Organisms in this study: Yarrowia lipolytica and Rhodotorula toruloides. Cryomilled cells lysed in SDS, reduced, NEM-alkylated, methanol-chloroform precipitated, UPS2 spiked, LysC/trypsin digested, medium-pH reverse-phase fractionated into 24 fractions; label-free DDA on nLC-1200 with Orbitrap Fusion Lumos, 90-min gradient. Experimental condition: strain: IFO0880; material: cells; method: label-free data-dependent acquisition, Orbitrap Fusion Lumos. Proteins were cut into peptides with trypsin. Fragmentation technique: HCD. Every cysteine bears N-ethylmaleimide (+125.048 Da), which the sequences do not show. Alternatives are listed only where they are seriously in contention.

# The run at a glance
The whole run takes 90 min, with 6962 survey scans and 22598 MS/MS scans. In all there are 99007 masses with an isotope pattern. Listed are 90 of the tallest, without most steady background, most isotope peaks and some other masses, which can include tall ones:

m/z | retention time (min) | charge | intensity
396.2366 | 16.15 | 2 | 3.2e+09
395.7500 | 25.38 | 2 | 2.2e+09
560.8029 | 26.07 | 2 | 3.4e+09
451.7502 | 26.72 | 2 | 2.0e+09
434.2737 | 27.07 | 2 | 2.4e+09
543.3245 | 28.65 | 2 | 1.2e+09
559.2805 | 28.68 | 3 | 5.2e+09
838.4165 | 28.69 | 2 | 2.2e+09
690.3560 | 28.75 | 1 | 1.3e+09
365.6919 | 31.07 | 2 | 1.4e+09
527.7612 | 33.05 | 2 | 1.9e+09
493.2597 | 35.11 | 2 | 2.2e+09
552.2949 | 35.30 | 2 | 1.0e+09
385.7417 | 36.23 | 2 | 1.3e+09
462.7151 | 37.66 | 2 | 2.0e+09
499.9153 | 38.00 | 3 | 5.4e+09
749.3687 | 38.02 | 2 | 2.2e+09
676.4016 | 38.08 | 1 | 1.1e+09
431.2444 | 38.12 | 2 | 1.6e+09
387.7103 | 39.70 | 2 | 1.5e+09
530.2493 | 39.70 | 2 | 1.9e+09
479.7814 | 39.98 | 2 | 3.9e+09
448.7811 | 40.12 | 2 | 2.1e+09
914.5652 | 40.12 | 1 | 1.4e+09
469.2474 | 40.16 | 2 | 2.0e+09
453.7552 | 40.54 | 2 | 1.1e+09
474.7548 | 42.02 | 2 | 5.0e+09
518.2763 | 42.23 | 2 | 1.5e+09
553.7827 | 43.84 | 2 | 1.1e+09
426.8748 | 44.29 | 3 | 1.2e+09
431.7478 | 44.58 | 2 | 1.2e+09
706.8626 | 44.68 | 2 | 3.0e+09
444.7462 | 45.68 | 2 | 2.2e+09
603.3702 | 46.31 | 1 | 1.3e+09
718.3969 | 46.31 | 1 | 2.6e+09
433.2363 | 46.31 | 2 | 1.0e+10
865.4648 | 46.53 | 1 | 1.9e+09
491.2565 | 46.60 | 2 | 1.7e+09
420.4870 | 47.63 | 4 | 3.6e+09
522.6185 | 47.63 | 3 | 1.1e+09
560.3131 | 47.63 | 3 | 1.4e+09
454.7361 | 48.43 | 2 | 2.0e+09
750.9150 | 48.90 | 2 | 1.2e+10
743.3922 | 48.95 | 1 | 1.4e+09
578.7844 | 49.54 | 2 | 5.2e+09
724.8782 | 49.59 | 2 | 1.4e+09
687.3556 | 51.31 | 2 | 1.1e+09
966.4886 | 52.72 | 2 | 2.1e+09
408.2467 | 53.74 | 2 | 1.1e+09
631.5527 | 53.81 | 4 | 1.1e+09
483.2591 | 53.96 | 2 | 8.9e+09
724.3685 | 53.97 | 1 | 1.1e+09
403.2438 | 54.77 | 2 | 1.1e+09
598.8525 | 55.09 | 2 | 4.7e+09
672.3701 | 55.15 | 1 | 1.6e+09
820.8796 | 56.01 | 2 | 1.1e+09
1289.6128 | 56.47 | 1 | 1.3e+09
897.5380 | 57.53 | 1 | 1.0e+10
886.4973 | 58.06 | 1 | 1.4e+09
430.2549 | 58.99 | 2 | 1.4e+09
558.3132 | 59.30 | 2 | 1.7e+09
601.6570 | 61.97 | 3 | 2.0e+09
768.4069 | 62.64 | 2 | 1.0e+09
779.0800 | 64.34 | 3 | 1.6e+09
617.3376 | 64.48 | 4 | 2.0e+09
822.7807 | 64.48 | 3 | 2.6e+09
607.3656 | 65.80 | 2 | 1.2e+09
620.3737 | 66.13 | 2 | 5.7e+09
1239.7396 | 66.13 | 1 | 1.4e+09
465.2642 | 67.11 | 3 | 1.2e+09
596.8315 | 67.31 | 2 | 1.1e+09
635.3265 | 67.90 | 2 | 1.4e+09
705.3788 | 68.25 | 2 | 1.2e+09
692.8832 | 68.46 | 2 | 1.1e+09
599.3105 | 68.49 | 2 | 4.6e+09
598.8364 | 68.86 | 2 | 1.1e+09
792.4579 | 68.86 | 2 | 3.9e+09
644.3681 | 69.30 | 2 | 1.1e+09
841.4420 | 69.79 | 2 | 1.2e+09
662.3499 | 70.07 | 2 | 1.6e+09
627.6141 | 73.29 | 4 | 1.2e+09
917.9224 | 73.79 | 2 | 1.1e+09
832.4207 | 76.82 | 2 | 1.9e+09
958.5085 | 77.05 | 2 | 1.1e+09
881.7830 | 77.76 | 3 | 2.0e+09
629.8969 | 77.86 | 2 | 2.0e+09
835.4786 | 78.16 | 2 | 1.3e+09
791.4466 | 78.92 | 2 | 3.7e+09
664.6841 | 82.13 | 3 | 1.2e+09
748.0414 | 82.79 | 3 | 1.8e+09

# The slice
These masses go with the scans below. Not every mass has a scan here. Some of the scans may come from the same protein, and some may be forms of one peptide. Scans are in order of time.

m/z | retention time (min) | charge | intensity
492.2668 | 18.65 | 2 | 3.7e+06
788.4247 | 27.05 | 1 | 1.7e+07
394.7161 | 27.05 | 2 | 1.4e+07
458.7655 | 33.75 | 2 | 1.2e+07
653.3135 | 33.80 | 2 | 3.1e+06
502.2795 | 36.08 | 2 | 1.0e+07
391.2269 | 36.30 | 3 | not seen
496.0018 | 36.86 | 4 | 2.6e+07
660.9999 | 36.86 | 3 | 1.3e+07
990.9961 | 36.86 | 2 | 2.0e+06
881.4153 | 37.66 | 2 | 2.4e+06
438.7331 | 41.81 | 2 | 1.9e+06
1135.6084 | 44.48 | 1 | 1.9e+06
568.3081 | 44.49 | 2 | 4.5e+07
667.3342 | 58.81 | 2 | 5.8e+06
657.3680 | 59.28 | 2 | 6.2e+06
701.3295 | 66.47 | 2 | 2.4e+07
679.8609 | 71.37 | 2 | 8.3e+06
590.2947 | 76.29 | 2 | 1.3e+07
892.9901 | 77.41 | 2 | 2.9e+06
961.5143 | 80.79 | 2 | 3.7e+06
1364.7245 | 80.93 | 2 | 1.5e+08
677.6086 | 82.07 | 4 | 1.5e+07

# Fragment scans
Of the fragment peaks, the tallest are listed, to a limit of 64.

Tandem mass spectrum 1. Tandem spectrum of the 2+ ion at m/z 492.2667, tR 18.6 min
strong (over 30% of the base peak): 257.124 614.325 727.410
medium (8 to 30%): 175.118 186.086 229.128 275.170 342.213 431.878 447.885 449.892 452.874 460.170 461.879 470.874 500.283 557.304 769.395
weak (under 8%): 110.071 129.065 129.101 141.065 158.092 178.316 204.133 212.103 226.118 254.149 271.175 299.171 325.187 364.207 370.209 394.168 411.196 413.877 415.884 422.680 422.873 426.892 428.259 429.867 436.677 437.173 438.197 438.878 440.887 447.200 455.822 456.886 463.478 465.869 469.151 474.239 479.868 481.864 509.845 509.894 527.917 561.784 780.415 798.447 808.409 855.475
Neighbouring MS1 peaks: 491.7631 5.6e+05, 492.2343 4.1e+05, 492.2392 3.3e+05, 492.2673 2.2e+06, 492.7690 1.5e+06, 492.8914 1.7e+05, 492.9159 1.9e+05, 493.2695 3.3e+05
Proposed sequence: AGGALGGPQAGK [99%]
Protein: BY PROTMAP: gi|342319386|gb|EGU11335.1| Cytoplasmic dynein intermediate chain [Rhodotorula glutinis ATCC 204091] (FGENESH: predicted gene_1.337, A0A0K3CBG0)
Annotated peaks:
| m/z | ion |
|---|---|
| 204.133 | y2 |
| 275.170 | y3 |
| 500.283 | y5 |
| 557.304 | y6 |
| 614.325 | y7 |
| 727.410 | y8 |
| 364.207 | y8^2 |
| 798.447 | y9 |
| 855.475 | y10 |
| 129.065 | b2 |
| 186.086 | b3 |
| 257.124 | b4 |
| 370.209 | b5 |
| 129.101 | y1-H2O |
| 158.092 | a3 |
| 229.128 | a4 |
| 342.213 | a5 |
| 212.103 | int GGP |
| 226.118 | int PQ |
| 299.171 | int GGAL |
| 325.187 | int LGGP |

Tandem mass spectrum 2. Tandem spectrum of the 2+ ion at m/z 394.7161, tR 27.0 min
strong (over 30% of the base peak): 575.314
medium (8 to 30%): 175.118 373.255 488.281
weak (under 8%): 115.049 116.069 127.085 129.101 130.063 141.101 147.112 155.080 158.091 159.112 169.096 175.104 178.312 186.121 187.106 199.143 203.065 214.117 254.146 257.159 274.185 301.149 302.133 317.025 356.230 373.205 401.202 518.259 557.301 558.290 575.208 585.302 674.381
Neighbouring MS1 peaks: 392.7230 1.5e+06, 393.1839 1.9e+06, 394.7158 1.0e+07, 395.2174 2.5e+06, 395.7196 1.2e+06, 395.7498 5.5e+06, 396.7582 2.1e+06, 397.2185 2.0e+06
Proposed sequence: GGVSDVVR [99%]
Protein: 3'-5' exonuclease domain-containing protein (FGENESH: predicted gene_2.234, A0A0K3C696)
Annotated peaks:
| m/z | ion |
|---|---|
| 175.118 | y1 |
| 274.185 | y2 |
| 373.255 | y3 |
| 488.281 | y4 |
| 575.314 | y5 |
| 674.381 | y6 |
| 115.049 | b2 |
| 214.117 | b3 |
| 301.149 | b4 |
| 158.091 | y1-NH3 |
| 257.159 | y2-NH3 |
| 356.230 | y3-NH3 |
| 557.301 | y5-H2O |
| 558.290 | y5-NH3 |
| 186.121 | a3 |
| 159.112 | int VS-CO |
| 169.096 | int VS-H2O |
| 187.106 | int VS |
| 199.143 | int VV |
| 203.065 | int SD |
| 302.133 | int VSD |
| 401.202 | int VSDV |

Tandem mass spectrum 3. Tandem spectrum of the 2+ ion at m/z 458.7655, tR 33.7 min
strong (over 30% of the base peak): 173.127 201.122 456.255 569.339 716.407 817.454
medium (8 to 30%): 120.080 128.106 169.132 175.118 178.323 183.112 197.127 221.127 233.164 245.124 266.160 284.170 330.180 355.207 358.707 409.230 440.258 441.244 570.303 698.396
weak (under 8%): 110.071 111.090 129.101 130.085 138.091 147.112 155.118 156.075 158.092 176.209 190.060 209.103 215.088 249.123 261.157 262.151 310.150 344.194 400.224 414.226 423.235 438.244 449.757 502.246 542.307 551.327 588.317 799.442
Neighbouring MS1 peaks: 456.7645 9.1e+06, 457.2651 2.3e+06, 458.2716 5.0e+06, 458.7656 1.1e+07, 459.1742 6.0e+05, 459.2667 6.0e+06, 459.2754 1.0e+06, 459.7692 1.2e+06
Proposed sequence: VTFLTAHK [99%]
Protein: Lysophospholipase NTE1 (FGENESH: predicted gene_5.496, A0A0K3CEY8)
Annotated peaks:
| m/z | ion |
|---|---|
| 147.112 | y1 |
| 284.170 | y2 |
| 355.207 | y3 |
| 456.255 | y4 |
| 569.339 | y5 |
| 716.407 | y6 |
| 358.707 | y6^2 |
| 817.454 | y7 |
| 409.230 | y7^2 |
| 201.122 | b2 |
| 129.101 | y1-H2O |
| 130.085 | y1-NH3 |
| 266.160 | y2-H2O |
| 438.244 | y4-H2O |
| 551.327 | y5-H2O |
| 698.396 | y6-H2O |
| 799.442 | y7-H2O |
| 400.224 | y7-H2O^2 |
| 183.112 | b2-H2O |
| 330.180 | b3-H2O |
| 173.127 | a2 |
| 449.757 | parent-H2O^2 |
| 209.103 | int AH |
| 221.127 | int TF-CO |
| 233.164 | int FL-CO |
| 249.123 | int TF |
| 261.157 | int FL |
| 310.150 | int TAH |
| 423.235 | int LTAH |
| 110.071 | immonium H |
| 120.080 | immonium F |

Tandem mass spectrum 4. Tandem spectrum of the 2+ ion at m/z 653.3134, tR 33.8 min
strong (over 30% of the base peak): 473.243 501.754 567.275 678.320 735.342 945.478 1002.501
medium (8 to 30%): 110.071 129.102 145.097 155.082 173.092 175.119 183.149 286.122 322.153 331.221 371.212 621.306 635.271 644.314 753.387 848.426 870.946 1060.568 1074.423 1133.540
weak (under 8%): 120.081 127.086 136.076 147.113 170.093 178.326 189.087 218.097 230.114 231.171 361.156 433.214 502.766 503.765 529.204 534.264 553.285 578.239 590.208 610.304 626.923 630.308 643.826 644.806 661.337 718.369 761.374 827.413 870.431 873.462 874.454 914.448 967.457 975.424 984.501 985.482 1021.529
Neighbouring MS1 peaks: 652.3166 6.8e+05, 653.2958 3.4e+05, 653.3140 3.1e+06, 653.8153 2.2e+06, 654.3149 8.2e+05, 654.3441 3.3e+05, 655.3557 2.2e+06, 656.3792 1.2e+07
Proposed sequence: TAMGPLGGSTSGNR [99%]
Protein: Transport protein particle complex subunit (FGENESH: predicted gene_3.504, A0A0K3CC45)
Annotated peaks:
| m/z | ion |
|---|---|
| 175.119 | y1 |
| 433.214 | y4 |
| 534.264 | y5 |
| 678.320 | y7 |
| 735.342 | y8 |
| 848.426 | y9 |
| 945.478 | y10 |
| 473.243 | y10^2 |
| 1002.501 | y11 |
| 501.754 | y11^2 |
| 1133.540 | y12 |
| 567.275 | y12^2 |
| 173.092 | b2 |
| 361.156 | b4 |
| 985.482 | y11-NH3 |
| 155.082 | b2-H2O |
| 286.122 | b3-H2O |
| 553.285 | b6-H2O |
| 610.304 | b7-H2O |
| 145.097 | a2 |
| 644.314 | parent-H2O^2 |
| 644.806 | parent-NH3^2 |
| 189.087 | int ST |

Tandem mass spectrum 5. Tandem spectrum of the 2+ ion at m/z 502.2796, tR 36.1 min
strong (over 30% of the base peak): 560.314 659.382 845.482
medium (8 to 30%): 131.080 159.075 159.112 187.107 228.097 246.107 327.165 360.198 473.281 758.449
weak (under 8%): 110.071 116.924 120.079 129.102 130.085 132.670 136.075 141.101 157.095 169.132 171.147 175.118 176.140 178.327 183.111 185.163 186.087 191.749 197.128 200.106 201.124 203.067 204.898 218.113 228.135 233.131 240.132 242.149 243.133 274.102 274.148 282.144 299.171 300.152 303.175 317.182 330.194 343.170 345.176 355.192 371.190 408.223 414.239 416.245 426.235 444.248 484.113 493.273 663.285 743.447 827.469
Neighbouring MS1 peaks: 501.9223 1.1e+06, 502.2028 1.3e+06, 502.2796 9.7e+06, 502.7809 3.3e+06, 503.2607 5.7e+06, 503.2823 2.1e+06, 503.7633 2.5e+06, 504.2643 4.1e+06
Proposed sequence: SASVVSLGQR [99%]
Protein: Transport protein particle complex subunit (FGENESH: predicted gene_3.504, A0A0K3CC45)
Annotated peaks:
| m/z | ion |
|---|---|
| 175.118 | y1 |
| 303.175 | y2 |
| 360.198 | y3 |
| 473.281 | y4 |
| 560.314 | y5 |
| 659.382 | y6 |
| 330.194 | y6^2 |
| 758.449 | y7 |
| 845.482 | y8 |
| 159.075 | b2 |
| 246.107 | b3 |
| 345.176 | b4 |
| 444.248 | b5 |
| 343.170 | y3-NH3 |
| 827.469 | y8-H2O |
| 414.239 | y8-H2O^2 |
| 228.097 | b3-H2O |
| 327.165 | b4-H2O |
| 426.235 | b5-H2O |
| 131.080 | a2 |
| 218.113 | a3 |
| 317.182 | a4 |
| 493.273 | parent-H2O^2 |
| 159.112 | int SV-CO |
| 183.111 | int SL-H2O |
| 186.087 | int GQ |
| 187.107 | int SV |
| 201.124 | int SL |
| 299.171 | int LGQ |

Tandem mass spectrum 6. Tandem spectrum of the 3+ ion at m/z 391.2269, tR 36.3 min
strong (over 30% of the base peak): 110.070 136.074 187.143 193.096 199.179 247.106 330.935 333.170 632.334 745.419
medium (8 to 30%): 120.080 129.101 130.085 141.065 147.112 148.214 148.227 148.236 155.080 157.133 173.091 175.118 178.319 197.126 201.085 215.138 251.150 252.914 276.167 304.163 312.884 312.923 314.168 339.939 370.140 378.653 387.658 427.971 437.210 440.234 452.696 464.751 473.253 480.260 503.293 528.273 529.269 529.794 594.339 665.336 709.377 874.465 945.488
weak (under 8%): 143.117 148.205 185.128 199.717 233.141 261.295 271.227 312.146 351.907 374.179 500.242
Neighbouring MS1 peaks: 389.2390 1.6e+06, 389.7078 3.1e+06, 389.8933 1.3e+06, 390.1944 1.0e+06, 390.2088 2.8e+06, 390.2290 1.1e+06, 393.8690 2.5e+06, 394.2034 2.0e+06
Proposed sequence: IIAELEAERK [99%]
Protein: BY PROTMAP: gi|342319386|gb|EGU11335.1| Cytoplasmic dynein intermediate chain [Rhodotorula glutinis ATCC 204091] (FGENESH: predicted gene_1.337, A0A0K3CBG0)
Annotated peaks:
| m/z | ion |
|---|---|
| 147.112 | y1 |
| 503.293 | y4 |
| 632.334 | y5 |
| 745.419 | y6 |
| 874.465 | y7 |
| 945.488 | y8 |
| 473.253 | y8^2 |
| 529.794 | y9^2 |
| 129.101 | y1-H2O |
| 130.085 | y1-NH3 |
| 199.179 | a2 |
| 314.168 | int IAE |

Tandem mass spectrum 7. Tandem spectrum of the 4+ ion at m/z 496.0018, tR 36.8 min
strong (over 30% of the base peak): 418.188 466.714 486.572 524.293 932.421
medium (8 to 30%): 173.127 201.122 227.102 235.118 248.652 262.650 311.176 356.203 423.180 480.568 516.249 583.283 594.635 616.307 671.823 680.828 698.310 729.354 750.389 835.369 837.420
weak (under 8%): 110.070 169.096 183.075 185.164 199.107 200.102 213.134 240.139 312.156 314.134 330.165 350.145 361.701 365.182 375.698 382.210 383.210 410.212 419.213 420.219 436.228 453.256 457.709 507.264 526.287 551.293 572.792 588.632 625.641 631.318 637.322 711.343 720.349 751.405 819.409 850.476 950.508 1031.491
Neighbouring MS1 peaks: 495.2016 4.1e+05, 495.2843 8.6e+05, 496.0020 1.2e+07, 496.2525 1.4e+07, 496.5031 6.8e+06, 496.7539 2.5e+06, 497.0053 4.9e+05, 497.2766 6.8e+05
Proposed sequence: AQRPAPESIVPHDYSASR [99%]
Protein: 3'-5' exonuclease domain-containing protein (FGENESH: predicted gene_2.234, A0A0K3C696)
Annotated peaks:
| m/z | ion |
|---|---|
| 420.219 | y4 |
| 583.283 | y5 |
| 698.310 | y6 |
| 835.369 | y7 |
| 418.188 | y7^2 |
| 932.421 | y8 |
| 466.714 | y8^2 |
| 1031.491 | y9 |
| 516.249 | y9^2 |
| 572.792 | y10^2 |
| 616.307 | y11^2 |
| 680.828 | y12^2 |
| 729.354 | y13^2 |
| 486.572 | y13^3 |
| 594.635 | y16^3 |
| 637.322 | y17^3 |
| 200.102 | b2 |
| 356.203 | b3 |
| 453.256 | b4 |
| 524.293 | b5 |
| 262.650 | b5^2 |
| 311.176 | b6^2 |
| 750.389 | b7 |
| 375.698 | b7^2 |
| 837.420 | b8 |
| 419.213 | b8^2 |
| 950.508 | b9 |
| 457.709 | y8-H2O^2 |
| 671.823 | y12-H2O^2 |
| 720.349 | y13-H2O^2 |
| 183.075 | b2-NH3 |
| 436.228 | b4-NH3 |
| 507.264 | b5-NH3 |
| 819.409 | b8-H2O |
| 410.212 | b8-H2O^2 |
| 169.096 | int PA |
| 173.127 | int SI-CO |
| 199.107 | int PE-CO |
| 201.122 | int SI |
| 227.102 | int PE |
| 235.118 | int PH |
| 312.156 | int ESI-H2O |
| 314.134 | int PES |
| 330.165 | int ESI |
| 350.145 | int PHD |
| 526.287 | int PESIV |
| 110.070 | immonium H |

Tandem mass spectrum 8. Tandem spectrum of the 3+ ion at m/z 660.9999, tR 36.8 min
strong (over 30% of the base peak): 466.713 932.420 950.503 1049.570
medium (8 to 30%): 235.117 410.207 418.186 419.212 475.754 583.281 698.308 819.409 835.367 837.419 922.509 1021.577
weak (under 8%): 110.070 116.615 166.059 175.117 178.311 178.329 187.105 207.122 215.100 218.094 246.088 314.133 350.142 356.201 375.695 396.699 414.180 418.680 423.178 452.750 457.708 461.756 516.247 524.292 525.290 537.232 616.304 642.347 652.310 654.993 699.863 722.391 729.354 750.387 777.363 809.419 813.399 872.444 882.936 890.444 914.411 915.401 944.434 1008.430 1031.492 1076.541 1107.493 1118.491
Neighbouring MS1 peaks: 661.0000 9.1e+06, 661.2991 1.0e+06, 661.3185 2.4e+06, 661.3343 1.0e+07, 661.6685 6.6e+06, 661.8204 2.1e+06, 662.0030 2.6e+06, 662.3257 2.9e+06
Same neutral mass as scan 7, in a different charge state and at about the same time. Shared peaks include that scan's y7, y7^2, y8, y8^2, y9, y9^2, y11^2 and y13^2.
Proposed sequence: AQRPAPESIVPHDYSASR [99%]
Protein: 3'-5' exonuclease domain-containing protein (FGENESH: predicted gene_2.234, A0A0K3C696)
Annotated peaks:
| m/z | ion |
|---|---|
| 175.117 | y1 |
| 583.281 | y5 |
| 698.308 | y6 |
| 835.367 | y7 |
| 418.186 | y7^2 |
| 932.420 | y8 |
| 466.713 | y8^2 |
| 1031.492 | y9 |
| 516.247 | y9^2 |
| 616.304 | y11^2 |
| 729.354 | y13^2 |
| 813.399 | y15^2 |
| 356.201 | b3 |
| 524.292 | b5 |
| 750.387 | b7 |
| 375.695 | b7^2 |
| 837.419 | b8 |
| 419.212 | b8^2 |
| 950.503 | b9 |
| 475.754 | b9^2 |
| 1049.570 | b10 |
| 525.290 | b10^2 |
| 642.347 | b12^2 |
| 699.863 | b13^2 |
| 914.411 | y8-H2O |
| 915.401 | y8-NH3 |
| 457.708 | y8-H2O^2 |
| 882.936 | y16-NH3^2 |
| 819.409 | b8-H2O |
| 410.207 | b8-H2O^2 |
| 722.391 | a7 |
| 809.419 | a8 |
| 922.509 | a9 |
| 1021.577 | a10 |
| 654.993 | parent-H2O^3 |
| 207.122 | int PH-CO |
| 235.117 | int PH |
| 314.133 | int PES |
| 350.142 | int PHD |
| 110.070 | immonium H |

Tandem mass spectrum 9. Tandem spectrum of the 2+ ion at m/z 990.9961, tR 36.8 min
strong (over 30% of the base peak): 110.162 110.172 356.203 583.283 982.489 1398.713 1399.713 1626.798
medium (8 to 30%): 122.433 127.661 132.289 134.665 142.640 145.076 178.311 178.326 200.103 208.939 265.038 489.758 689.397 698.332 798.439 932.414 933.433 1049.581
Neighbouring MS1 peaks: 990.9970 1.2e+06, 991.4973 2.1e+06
Same neutral mass as scan 8, in a different charge state and at about the same time. The peaks in common include that scan's b3, b10, y5 and y8.
Proposed sequence: AQRPAPESIVPHDYSASR [60%]; or something else [40%]
Protein: 3'-5' exonuclease domain-containing protein (FGENESH: predicted gene_2.234, A0A0K3C696), if the peptide is right
Annotated peaks:
| m/z | ion |
|---|---|
| 583.283 | y5 |
| 932.414 | y8 |
| 200.103 | b2 |
| 356.203 | b3 |
| 1049.581 | b10 |
| 1398.713 | b13 |
| 982.489 | parent-NH3^2 |

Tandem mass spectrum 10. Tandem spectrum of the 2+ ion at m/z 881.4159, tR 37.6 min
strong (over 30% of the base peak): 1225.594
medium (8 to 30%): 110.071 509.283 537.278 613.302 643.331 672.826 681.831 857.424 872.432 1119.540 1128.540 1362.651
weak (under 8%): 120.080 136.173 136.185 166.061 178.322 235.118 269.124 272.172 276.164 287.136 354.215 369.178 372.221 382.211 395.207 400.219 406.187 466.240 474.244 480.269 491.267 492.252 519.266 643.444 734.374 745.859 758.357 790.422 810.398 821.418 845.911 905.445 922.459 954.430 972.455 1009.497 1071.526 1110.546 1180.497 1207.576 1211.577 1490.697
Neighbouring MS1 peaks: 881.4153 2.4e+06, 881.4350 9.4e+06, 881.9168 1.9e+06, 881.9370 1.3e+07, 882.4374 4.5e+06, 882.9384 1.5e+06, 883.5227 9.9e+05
Proposed sequence: SSFTQTTSTSPPTYTR [90%]
Protein: 3'-5' exonuclease domain-containing protein (FGENESH: predicted gene_2.234, A0A0K3C696)
Annotated peaks:
| m/z | ion |
|---|---|
| 276.164 | y2 |
| 734.374 | y6 |
| 821.418 | y7 |
| 922.459 | y8 |
| 1009.497 | y9 |
| 1110.546 | y10 |
| 1211.577 | y11 |
| 905.445 | y8-NH3 |
| 120.080 | immonium F |
Probably mixed in: AAGSIHPGVDVDYHAPR, 2+, precursor 881.44. Ions: y2 272.172, b4 287.136, b5 400.219, y4 480.269, b6 537.278, y5 643.331, y6 758.357, b9 790.422, y7 857.424, y8 972.455, b12 1119.540, y10 1128.540, y11 1225.594, y12 1362.651, b15 1490.697

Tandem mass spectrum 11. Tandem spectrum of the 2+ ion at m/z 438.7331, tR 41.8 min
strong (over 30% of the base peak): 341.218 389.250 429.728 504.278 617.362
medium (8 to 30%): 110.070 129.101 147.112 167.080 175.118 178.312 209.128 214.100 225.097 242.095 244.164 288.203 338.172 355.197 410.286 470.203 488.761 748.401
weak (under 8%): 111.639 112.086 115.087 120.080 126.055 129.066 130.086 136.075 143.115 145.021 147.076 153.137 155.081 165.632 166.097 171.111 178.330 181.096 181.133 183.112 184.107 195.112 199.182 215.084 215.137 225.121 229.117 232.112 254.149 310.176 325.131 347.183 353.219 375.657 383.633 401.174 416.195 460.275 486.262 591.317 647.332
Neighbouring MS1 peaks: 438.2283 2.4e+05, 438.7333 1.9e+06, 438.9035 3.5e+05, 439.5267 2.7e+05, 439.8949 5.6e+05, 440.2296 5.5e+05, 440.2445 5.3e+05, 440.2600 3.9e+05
Proposed sequence: QMLDTLR [98%]
Protein: Transport protein particle complex subunit (FGENESH: predicted gene_3.504, A0A0K3CC45)
Annotated peaks:
| m/z | ion |
|---|---|
| 175.118 | y1 |
| 288.203 | y2 |
| 389.250 | y3 |
| 504.278 | y4 |
| 617.362 | y5 |
| 748.401 | y6 |
| 486.262 | y4-H2O |
| 242.095 | b2-H2O |
| 470.203 | b4-H2O |
| 232.112 | a2 |
| 429.728 | parent-H2O^2 |
| 215.137 | int TL |
| 229.117 | int LD |
| 112.086 | immonium R-NH3 |

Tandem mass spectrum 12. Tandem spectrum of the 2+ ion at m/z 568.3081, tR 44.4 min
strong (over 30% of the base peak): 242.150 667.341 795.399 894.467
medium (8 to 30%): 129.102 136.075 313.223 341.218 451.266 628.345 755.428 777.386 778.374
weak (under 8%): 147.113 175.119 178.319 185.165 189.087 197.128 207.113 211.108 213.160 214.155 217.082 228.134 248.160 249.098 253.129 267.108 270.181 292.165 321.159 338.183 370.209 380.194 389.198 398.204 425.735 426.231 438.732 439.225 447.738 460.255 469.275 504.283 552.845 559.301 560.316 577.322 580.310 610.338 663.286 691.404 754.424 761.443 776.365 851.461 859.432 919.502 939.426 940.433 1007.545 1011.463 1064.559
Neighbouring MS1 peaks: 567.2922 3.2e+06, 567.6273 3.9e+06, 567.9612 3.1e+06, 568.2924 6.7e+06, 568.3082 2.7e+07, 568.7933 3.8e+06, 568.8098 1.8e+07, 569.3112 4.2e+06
Proposed sequence: AGLVQSEIYR [99%]
Protein: BY PROTMAP: gi|342319386|gb|EGU11335.1| Cytoplasmic dynein intermediate chain [Rhodotorula glutinis ATCC 204091] (FGENESH: predicted gene_1.337, A0A0K3CBG0)
Annotated peaks:
| m/z | ion |
|---|---|
| 175.119 | y1 |
| 338.183 | y2 |
| 451.266 | y3 |
| 580.310 | y4 |
| 667.341 | y5 |
| 795.399 | y6 |
| 398.204 | y6^2 |
| 894.467 | y7 |
| 447.738 | y7^2 |
| 1007.545 | y8 |
| 504.283 | y8^2 |
| 242.150 | b3 |
| 341.218 | b4 |
| 469.275 | b5 |
| 321.159 | y2-NH3 |
| 777.386 | y6-H2O |
| 778.374 | y6-NH3 |
| 389.198 | y6-H2O^2 |
| 438.732 | y7-H2O^2 |
| 439.225 | y7-NH3^2 |
| 214.155 | a3 |
| 313.223 | a4 |
| 559.301 | parent-H2O^2 |
| 185.165 | int LV-CO |
| 189.087 | int SE-CO |
| 213.160 | int LV |
| 217.082 | int SE |
| 228.134 | int VQ |
| 270.181 | int GLV |
| 136.075 | immonium Y |
Probably mixed in: RHVPSLAYLEEEEK, 3+, precursor 567.29. Ions: y1 147.113, b5 577.322, y5 663.286, b7 761.443, y6 776.365, y7 939.426

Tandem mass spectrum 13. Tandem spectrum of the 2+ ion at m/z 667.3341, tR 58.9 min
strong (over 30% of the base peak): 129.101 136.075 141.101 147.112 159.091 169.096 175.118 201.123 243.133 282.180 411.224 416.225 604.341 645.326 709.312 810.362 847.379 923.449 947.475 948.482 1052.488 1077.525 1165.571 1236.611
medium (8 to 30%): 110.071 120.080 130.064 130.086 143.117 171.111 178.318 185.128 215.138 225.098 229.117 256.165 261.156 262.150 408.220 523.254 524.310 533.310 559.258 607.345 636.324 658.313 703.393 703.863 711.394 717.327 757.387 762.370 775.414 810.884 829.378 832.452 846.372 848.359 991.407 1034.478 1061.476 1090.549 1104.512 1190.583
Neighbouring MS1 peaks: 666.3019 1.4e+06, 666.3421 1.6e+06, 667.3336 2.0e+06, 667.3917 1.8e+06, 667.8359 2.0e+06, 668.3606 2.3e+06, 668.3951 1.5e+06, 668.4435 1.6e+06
Proposed sequence: PALELTADDFNK [99%]
Protein: BY PROTMAP: gi|647402115|emb|CDR48423.1| RHTO0S17e03268g1_1 [Rhodosporidium toruloides] (FGENESH: predicted gene_13.17, A0A0K3CT05)
Annotated peaks:
| m/z | ion |
|---|---|
| 147.112 | y1 |
| 261.156 | y2 |
| 408.220 | y3 |
| 523.254 | y4 |
| 709.312 | y6 |
| 810.362 | y7 |
| 923.449 | y8 |
| 1052.488 | y9 |
| 1165.571 | y10 |
| 1236.611 | y11 |
| 169.096 | b2 |
| 282.180 | b3 |
| 411.224 | b4 |
| 524.310 | b5 |
| 129.101 | y1-H2O |
| 130.086 | y1-NH3 |
| 1034.478 | y9-H2O |
| 607.345 | b6-H2O |
| 141.101 | a2 |
| 185.128 | int AL |
| 215.138 | int LT |
| 243.133 | int LE |
| 120.080 | immonium F |

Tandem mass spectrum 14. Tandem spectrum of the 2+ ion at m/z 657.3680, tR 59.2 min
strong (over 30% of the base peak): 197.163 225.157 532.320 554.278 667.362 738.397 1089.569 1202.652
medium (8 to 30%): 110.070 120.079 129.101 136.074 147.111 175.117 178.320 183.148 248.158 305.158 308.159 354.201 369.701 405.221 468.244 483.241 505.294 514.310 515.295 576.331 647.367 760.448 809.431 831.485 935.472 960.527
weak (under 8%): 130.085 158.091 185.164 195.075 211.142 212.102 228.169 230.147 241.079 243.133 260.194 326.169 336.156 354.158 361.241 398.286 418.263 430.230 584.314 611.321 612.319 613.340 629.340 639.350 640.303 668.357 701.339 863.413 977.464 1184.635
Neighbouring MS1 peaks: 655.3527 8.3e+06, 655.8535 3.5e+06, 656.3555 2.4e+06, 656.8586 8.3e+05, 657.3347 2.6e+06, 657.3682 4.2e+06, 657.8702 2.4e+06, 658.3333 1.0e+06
Proposed sequence: no peptide assigned

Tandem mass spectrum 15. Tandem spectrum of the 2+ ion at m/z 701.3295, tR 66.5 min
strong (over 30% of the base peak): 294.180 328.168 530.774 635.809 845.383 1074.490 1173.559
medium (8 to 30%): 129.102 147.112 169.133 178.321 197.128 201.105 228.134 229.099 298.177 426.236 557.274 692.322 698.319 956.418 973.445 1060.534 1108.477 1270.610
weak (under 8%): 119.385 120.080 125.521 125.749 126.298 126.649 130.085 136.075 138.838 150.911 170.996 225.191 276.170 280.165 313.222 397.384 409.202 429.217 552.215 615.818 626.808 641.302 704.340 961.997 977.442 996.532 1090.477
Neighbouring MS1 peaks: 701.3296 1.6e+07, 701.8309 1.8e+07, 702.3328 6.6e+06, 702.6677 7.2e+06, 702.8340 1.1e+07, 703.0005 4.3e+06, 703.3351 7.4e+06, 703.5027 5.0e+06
Proposed sequence: MPVTQFGTMDFK [99%]
Protein: Lysophospholipase NTE1 (FGENESH: predicted gene_5.496, A0A0K3CEY8)
Annotated peaks:
| m/z | ion |
|---|---|
| 147.112 | y1 |
| 294.180 | y2 |
| 698.319 | y6 |
| 845.383 | y7 |
| 973.445 | y8 |
| 1074.490 | y9 |
| 1173.559 | y10 |
| 1270.610 | y11 |
| 635.809 | y11^2 |
| 229.099 | b2 |
| 328.168 | b3 |
| 429.217 | b4 |
| 557.274 | b5 |
| 704.340 | b6 |
| 1108.477 | b10 |
| 129.102 | y1-H2O |
| 130.085 | y1-NH3 |
| 276.170 | y2-H2O |
| 956.418 | y8-NH3 |
| 626.808 | y11-H2O^2 |
| 201.105 | a2 |
| 692.322 | parent-H2O^2 |
| 169.133 | int PV-CO |
| 197.128 | int PV |
| 280.165 | int PVT-H2O |
| 298.177 | int PVT |
| 426.236 | int PVTQ |
| 120.080 | immonium F |

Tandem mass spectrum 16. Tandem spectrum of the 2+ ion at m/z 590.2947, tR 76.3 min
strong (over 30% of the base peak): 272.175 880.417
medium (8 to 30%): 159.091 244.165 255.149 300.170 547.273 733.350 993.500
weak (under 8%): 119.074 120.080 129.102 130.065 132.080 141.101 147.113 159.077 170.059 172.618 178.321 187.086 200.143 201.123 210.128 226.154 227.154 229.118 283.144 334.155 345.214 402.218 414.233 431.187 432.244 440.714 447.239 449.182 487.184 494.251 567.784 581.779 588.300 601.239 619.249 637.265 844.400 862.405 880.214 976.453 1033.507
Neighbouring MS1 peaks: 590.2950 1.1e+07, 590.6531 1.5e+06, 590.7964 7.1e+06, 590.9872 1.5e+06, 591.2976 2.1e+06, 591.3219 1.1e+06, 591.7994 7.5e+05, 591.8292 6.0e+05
Proposed sequence: WIFWDSTPK [99%]
Protein: BY PROTMAP: gi|342319412|gb|EGU11361.1| Glycosyltransferase family 69 protein [Rhodotorula glutinis ATCC 204091] (FGENESH: predicted gene_8.444, A0A0K3CIE2)
Annotated peaks:
| m/z | ion |
|---|---|
| 147.113 | y1 |
| 244.165 | y2 |
| 345.214 | y3 |
| 432.244 | y4 |
| 547.273 | y5 |
| 733.350 | y6 |
| 880.417 | y7 |
| 440.714 | y7^2 |
| 993.500 | y8 |
| 300.170 | b2 |
| 447.239 | b3 |
| 129.102 | y1-H2O |
| 226.154 | y2-H2O |
| 414.233 | y4-H2O |
| 862.405 | y7-H2O |
| 272.175 | a2 |
| 581.779 | parent-NH3^2 |
| 334.155 | int FW |
| 449.182 | int FWD |
| 120.080 | immonium F |
| 159.091 | immonium W |

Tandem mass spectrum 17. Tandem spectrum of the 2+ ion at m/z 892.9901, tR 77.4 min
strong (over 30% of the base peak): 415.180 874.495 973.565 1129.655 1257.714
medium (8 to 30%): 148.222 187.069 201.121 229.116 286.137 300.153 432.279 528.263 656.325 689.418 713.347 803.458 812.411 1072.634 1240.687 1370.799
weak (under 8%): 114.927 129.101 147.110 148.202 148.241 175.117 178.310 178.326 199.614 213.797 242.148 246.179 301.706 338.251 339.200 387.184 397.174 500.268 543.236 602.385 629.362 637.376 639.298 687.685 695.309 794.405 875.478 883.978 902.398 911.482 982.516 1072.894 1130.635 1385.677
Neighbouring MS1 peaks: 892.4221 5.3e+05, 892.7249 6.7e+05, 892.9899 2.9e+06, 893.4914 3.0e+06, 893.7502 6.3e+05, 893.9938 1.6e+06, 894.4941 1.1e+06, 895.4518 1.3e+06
Proposed sequence: DLGEIQGVVANSGISVVK [99%]
Protein: BY PROTMAP: gi|647402115|emb|CDR48423.1| RHTO0S17e03268g1_1 [Rhodosporidium toruloides] (FGENESH: predicted gene_13.17, A0A0K3CT05)
Annotated peaks:
| m/z | ion |
|---|---|
| 147.110 | y1 |
| 246.179 | y2 |
| 432.279 | y4 |
| 602.385 | y6 |
| 689.418 | y7 |
| 803.458 | y8 |
| 874.495 | y9 |
| 973.565 | y10 |
| 1072.634 | y11 |
| 1129.655 | y12 |
| 1257.714 | y13 |
| 629.362 | y13^2 |
| 1370.799 | y14 |
| 229.116 | b2 |
| 286.137 | b3 |
| 415.180 | b4 |
| 528.263 | b5 |
| 656.325 | b6 |
| 713.347 | b7 |
| 812.411 | b8 |
| 911.482 | b9 |
| 982.516 | b10 |
| 129.101 | y1-H2O |
| 1240.687 | y13-NH3 |
| 397.174 | b4-H2O |
| 639.298 | b6-NH3 |
| 794.405 | b8-H2O |
| 201.121 | a2 |
| 387.184 | a4 |
| 500.268 | a5 |
| 883.978 | parent-H2O^2 |
| 187.069 | int GE |
| 242.148 | int IQ |
| 300.153 | int LGE |

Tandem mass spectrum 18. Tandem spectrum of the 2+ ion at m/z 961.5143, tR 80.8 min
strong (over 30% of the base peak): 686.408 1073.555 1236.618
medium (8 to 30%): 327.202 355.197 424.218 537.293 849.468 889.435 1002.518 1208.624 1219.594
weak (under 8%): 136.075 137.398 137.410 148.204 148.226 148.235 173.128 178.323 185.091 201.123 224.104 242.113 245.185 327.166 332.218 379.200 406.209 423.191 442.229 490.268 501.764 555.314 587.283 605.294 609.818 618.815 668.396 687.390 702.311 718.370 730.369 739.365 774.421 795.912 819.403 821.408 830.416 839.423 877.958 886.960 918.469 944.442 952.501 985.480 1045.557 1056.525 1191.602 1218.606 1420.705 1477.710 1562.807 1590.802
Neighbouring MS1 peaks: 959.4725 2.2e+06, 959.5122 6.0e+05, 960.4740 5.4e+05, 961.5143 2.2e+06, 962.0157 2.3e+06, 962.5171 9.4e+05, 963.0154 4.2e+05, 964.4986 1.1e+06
Proposed sequence: QRLTSTSDLAYPSGISLL [99%]
Protein: Neuroguidin-like protein (FGENESH: predicted gene_1.176, A0A0K3C795)
Annotated peaks:
| m/z | ion |
|---|---|
| 245.185 | y2 |
| 332.218 | y3 |
| 686.408 | y7 |
| 849.468 | y8 |
| 889.435 | b8 |
| 1002.518 | b9 |
| 501.764 | b9^2 |
| 1073.555 | b10 |
| 1236.618 | b11 |
| 618.815 | b11^2 |
| 1420.705 | b13 |
| 1477.710 | b14 |
| 739.365 | b14^2 |
| 1590.802 | b15 |
| 795.912 | b15^2 |
| 839.423 | b16^2 |
| 668.396 | y7-H2O |
| 1056.525 | b10-NH3 |
| 1218.606 | b11-H2O |
| 1219.594 | b11-NH3 |
| 730.369 | b14-H2O^2 |
| 830.416 | b16-H2O^2 |
| 886.960 | b17-H2O^2 |
| 1045.557 | a10 |
| 1208.624 | a11 |
| 1562.807 | a15 |
| 952.501 | parent-H2O^2 |
| 173.128 | int IS-CO |
| 185.091 | int PS |
| 201.123 | int IS |
| 224.104 | int PSG-H2O |
| 242.113 | int PSG |
| 355.197 | int PSGI |
| 442.229 | int PSGIS |
| 555.314 | int PSGISL |
| 136.075 | immonium Y |

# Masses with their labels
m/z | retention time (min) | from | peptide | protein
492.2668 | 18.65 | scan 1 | AGGALGGPQAGK | BY PROTMAP: gi|342319386|gb|EGU11335.1| Cytoplasmic dynein intermediate chain [Rhodotorula glutinis ATCC 204091] (A0A0K3CBG0)
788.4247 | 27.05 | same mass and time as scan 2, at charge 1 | GGVSDVVR | 3'-5' exonuclease domain-containing protein (A0A0K3C696)
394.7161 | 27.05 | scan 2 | GGVSDVVR | 3'-5' exonuclease domain-containing protein (A0A0K3C696)
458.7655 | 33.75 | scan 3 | VTFLTAHK | Lysophospholipase NTE1 (A0A0K3CEY8)
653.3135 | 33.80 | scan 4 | TAMGPLGGSTSGNR | Transport protein particle complex subunit (A0A0K3CC45)
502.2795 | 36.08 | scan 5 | SASVVSLGQR | Transport protein particle complex subunit (A0A0K3CC45)
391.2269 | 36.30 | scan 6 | IIAELEAERK | BY PROTMAP: gi|342319386|gb|EGU11335.1| Cytoplasmic dynein intermediate chain [Rhodotorula glutinis ATCC 204091] (A0A0K3CBG0)
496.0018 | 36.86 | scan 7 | AQRPAPESIVPHDYSASR | 3'-5' exonuclease domain-containing protein (A0A0K3C696)
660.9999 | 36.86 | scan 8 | AQRPAPESIVPHDYSASR | 3'-5' exonuclease domain-containing protein (A0A0K3C696)
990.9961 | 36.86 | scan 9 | AQRPAPESIVPHDYSASR (uncertain) | 3'-5' exonuclease domain-containing protein (A0A0K3C696), if the peptide is right
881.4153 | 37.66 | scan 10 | SSFTQTTSTSPPTYTR | 3'-5' exonuclease domain-containing protein (A0A0K3C696)
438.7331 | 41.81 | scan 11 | QMLDTLR | Transport protein particle complex subunit (A0A0K3CC45)
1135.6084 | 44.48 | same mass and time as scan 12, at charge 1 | AGLVQSEIYR | BY PROTMAP: gi|342319386|gb|EGU11335.1| Cytoplasmic dynein intermediate chain [Rhodotorula glutinis ATCC 204091] (A0A0K3CBG0)
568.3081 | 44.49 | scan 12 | AGLVQSEIYR | BY PROTMAP: gi|342319386|gb|EGU11335.1| Cytoplasmic dynein intermediate chain [Rhodotorula glutinis ATCC 204091] (A0A0K3CBG0)
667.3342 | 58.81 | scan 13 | PALELTADDFNK | BY PROTMAP: gi|647402115|emb|CDR48423.1| RHTO0S17e03268g1_1 [Rhodosporidium toruloides] (A0A0K3CT05)
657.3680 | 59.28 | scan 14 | unknown | -
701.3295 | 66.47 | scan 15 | MPVTQFGTMDFK | Lysophospholipase NTE1 (A0A0K3CEY8)
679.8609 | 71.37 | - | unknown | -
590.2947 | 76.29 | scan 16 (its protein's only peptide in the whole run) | WIFWDSTPK | BY PROTMAP: gi|342319412|gb|EGU11361.1| Glycosyltransferase family 69 protein [Rhodotorula glutinis ATCC 204091] (A0A0K3CIE2) (rests on one peptide)
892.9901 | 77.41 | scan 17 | DLGEIQGVVANSGISVVK | BY PROTMAP: gi|647402115|emb|CDR48423.1| RHTO0S17e03268g1_1 [Rhodosporidium toruloides] (A0A0K3CT05)
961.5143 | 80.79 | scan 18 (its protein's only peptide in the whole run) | QRLTSTSDLAYPSGISLL | Neuroguidin-like protein (A0A0K3C795) (rests on one peptide)
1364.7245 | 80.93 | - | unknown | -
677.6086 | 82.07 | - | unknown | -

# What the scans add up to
- Scans 1, 6 and 12: 3 peptides of BY PROTMAP: gi|342319386|gb|EGU11335.1| Cytoplasmic dynein intermediate chain [Rhodotorula glutinis ATCC 204091] (FGENESH: predicted gene_1.337, A0A0K3CBG0). These scans cover residues 240-249, 537-546 and 584-595 of its 744 residues.
- Scans 2, 7, 8 and 10: 3 peptides of 3'-5' exonuclease domain-containing protein (FGENESH: predicted gene_2.234, A0A0K3C696). These scans cover residues 220-235, 584-591 and 883-900 of its 966 residues. Scan 9 may belong here too.
- Scans 3 and 15: 2 peptides of Lysophospholipase NTE1 (FGENESH: predicted gene_5.496, A0A0K3CEY8). These scans cover residues 516-523 and 1631-1642 of its 1677 residues.
- Scans 4, 5 and 11: 3 peptides of Transport protein particle complex subunit (FGENESH: predicted gene_3.504, A0A0K3CC45). These scans cover residues 260-273, 1126-1135 and 1278-1284 of its 1432 residues.
- Scans 13 and 17: 2 peptides of BY PROTMAP: gi|647402115|emb|CDR48423.1| RHTO0S17e03268g1_1 [Rhodosporidium toruloides] (FGENESH: predicted gene_13.17, A0A0K3CT05). These scans cover residues 106-135 of its 277 residues.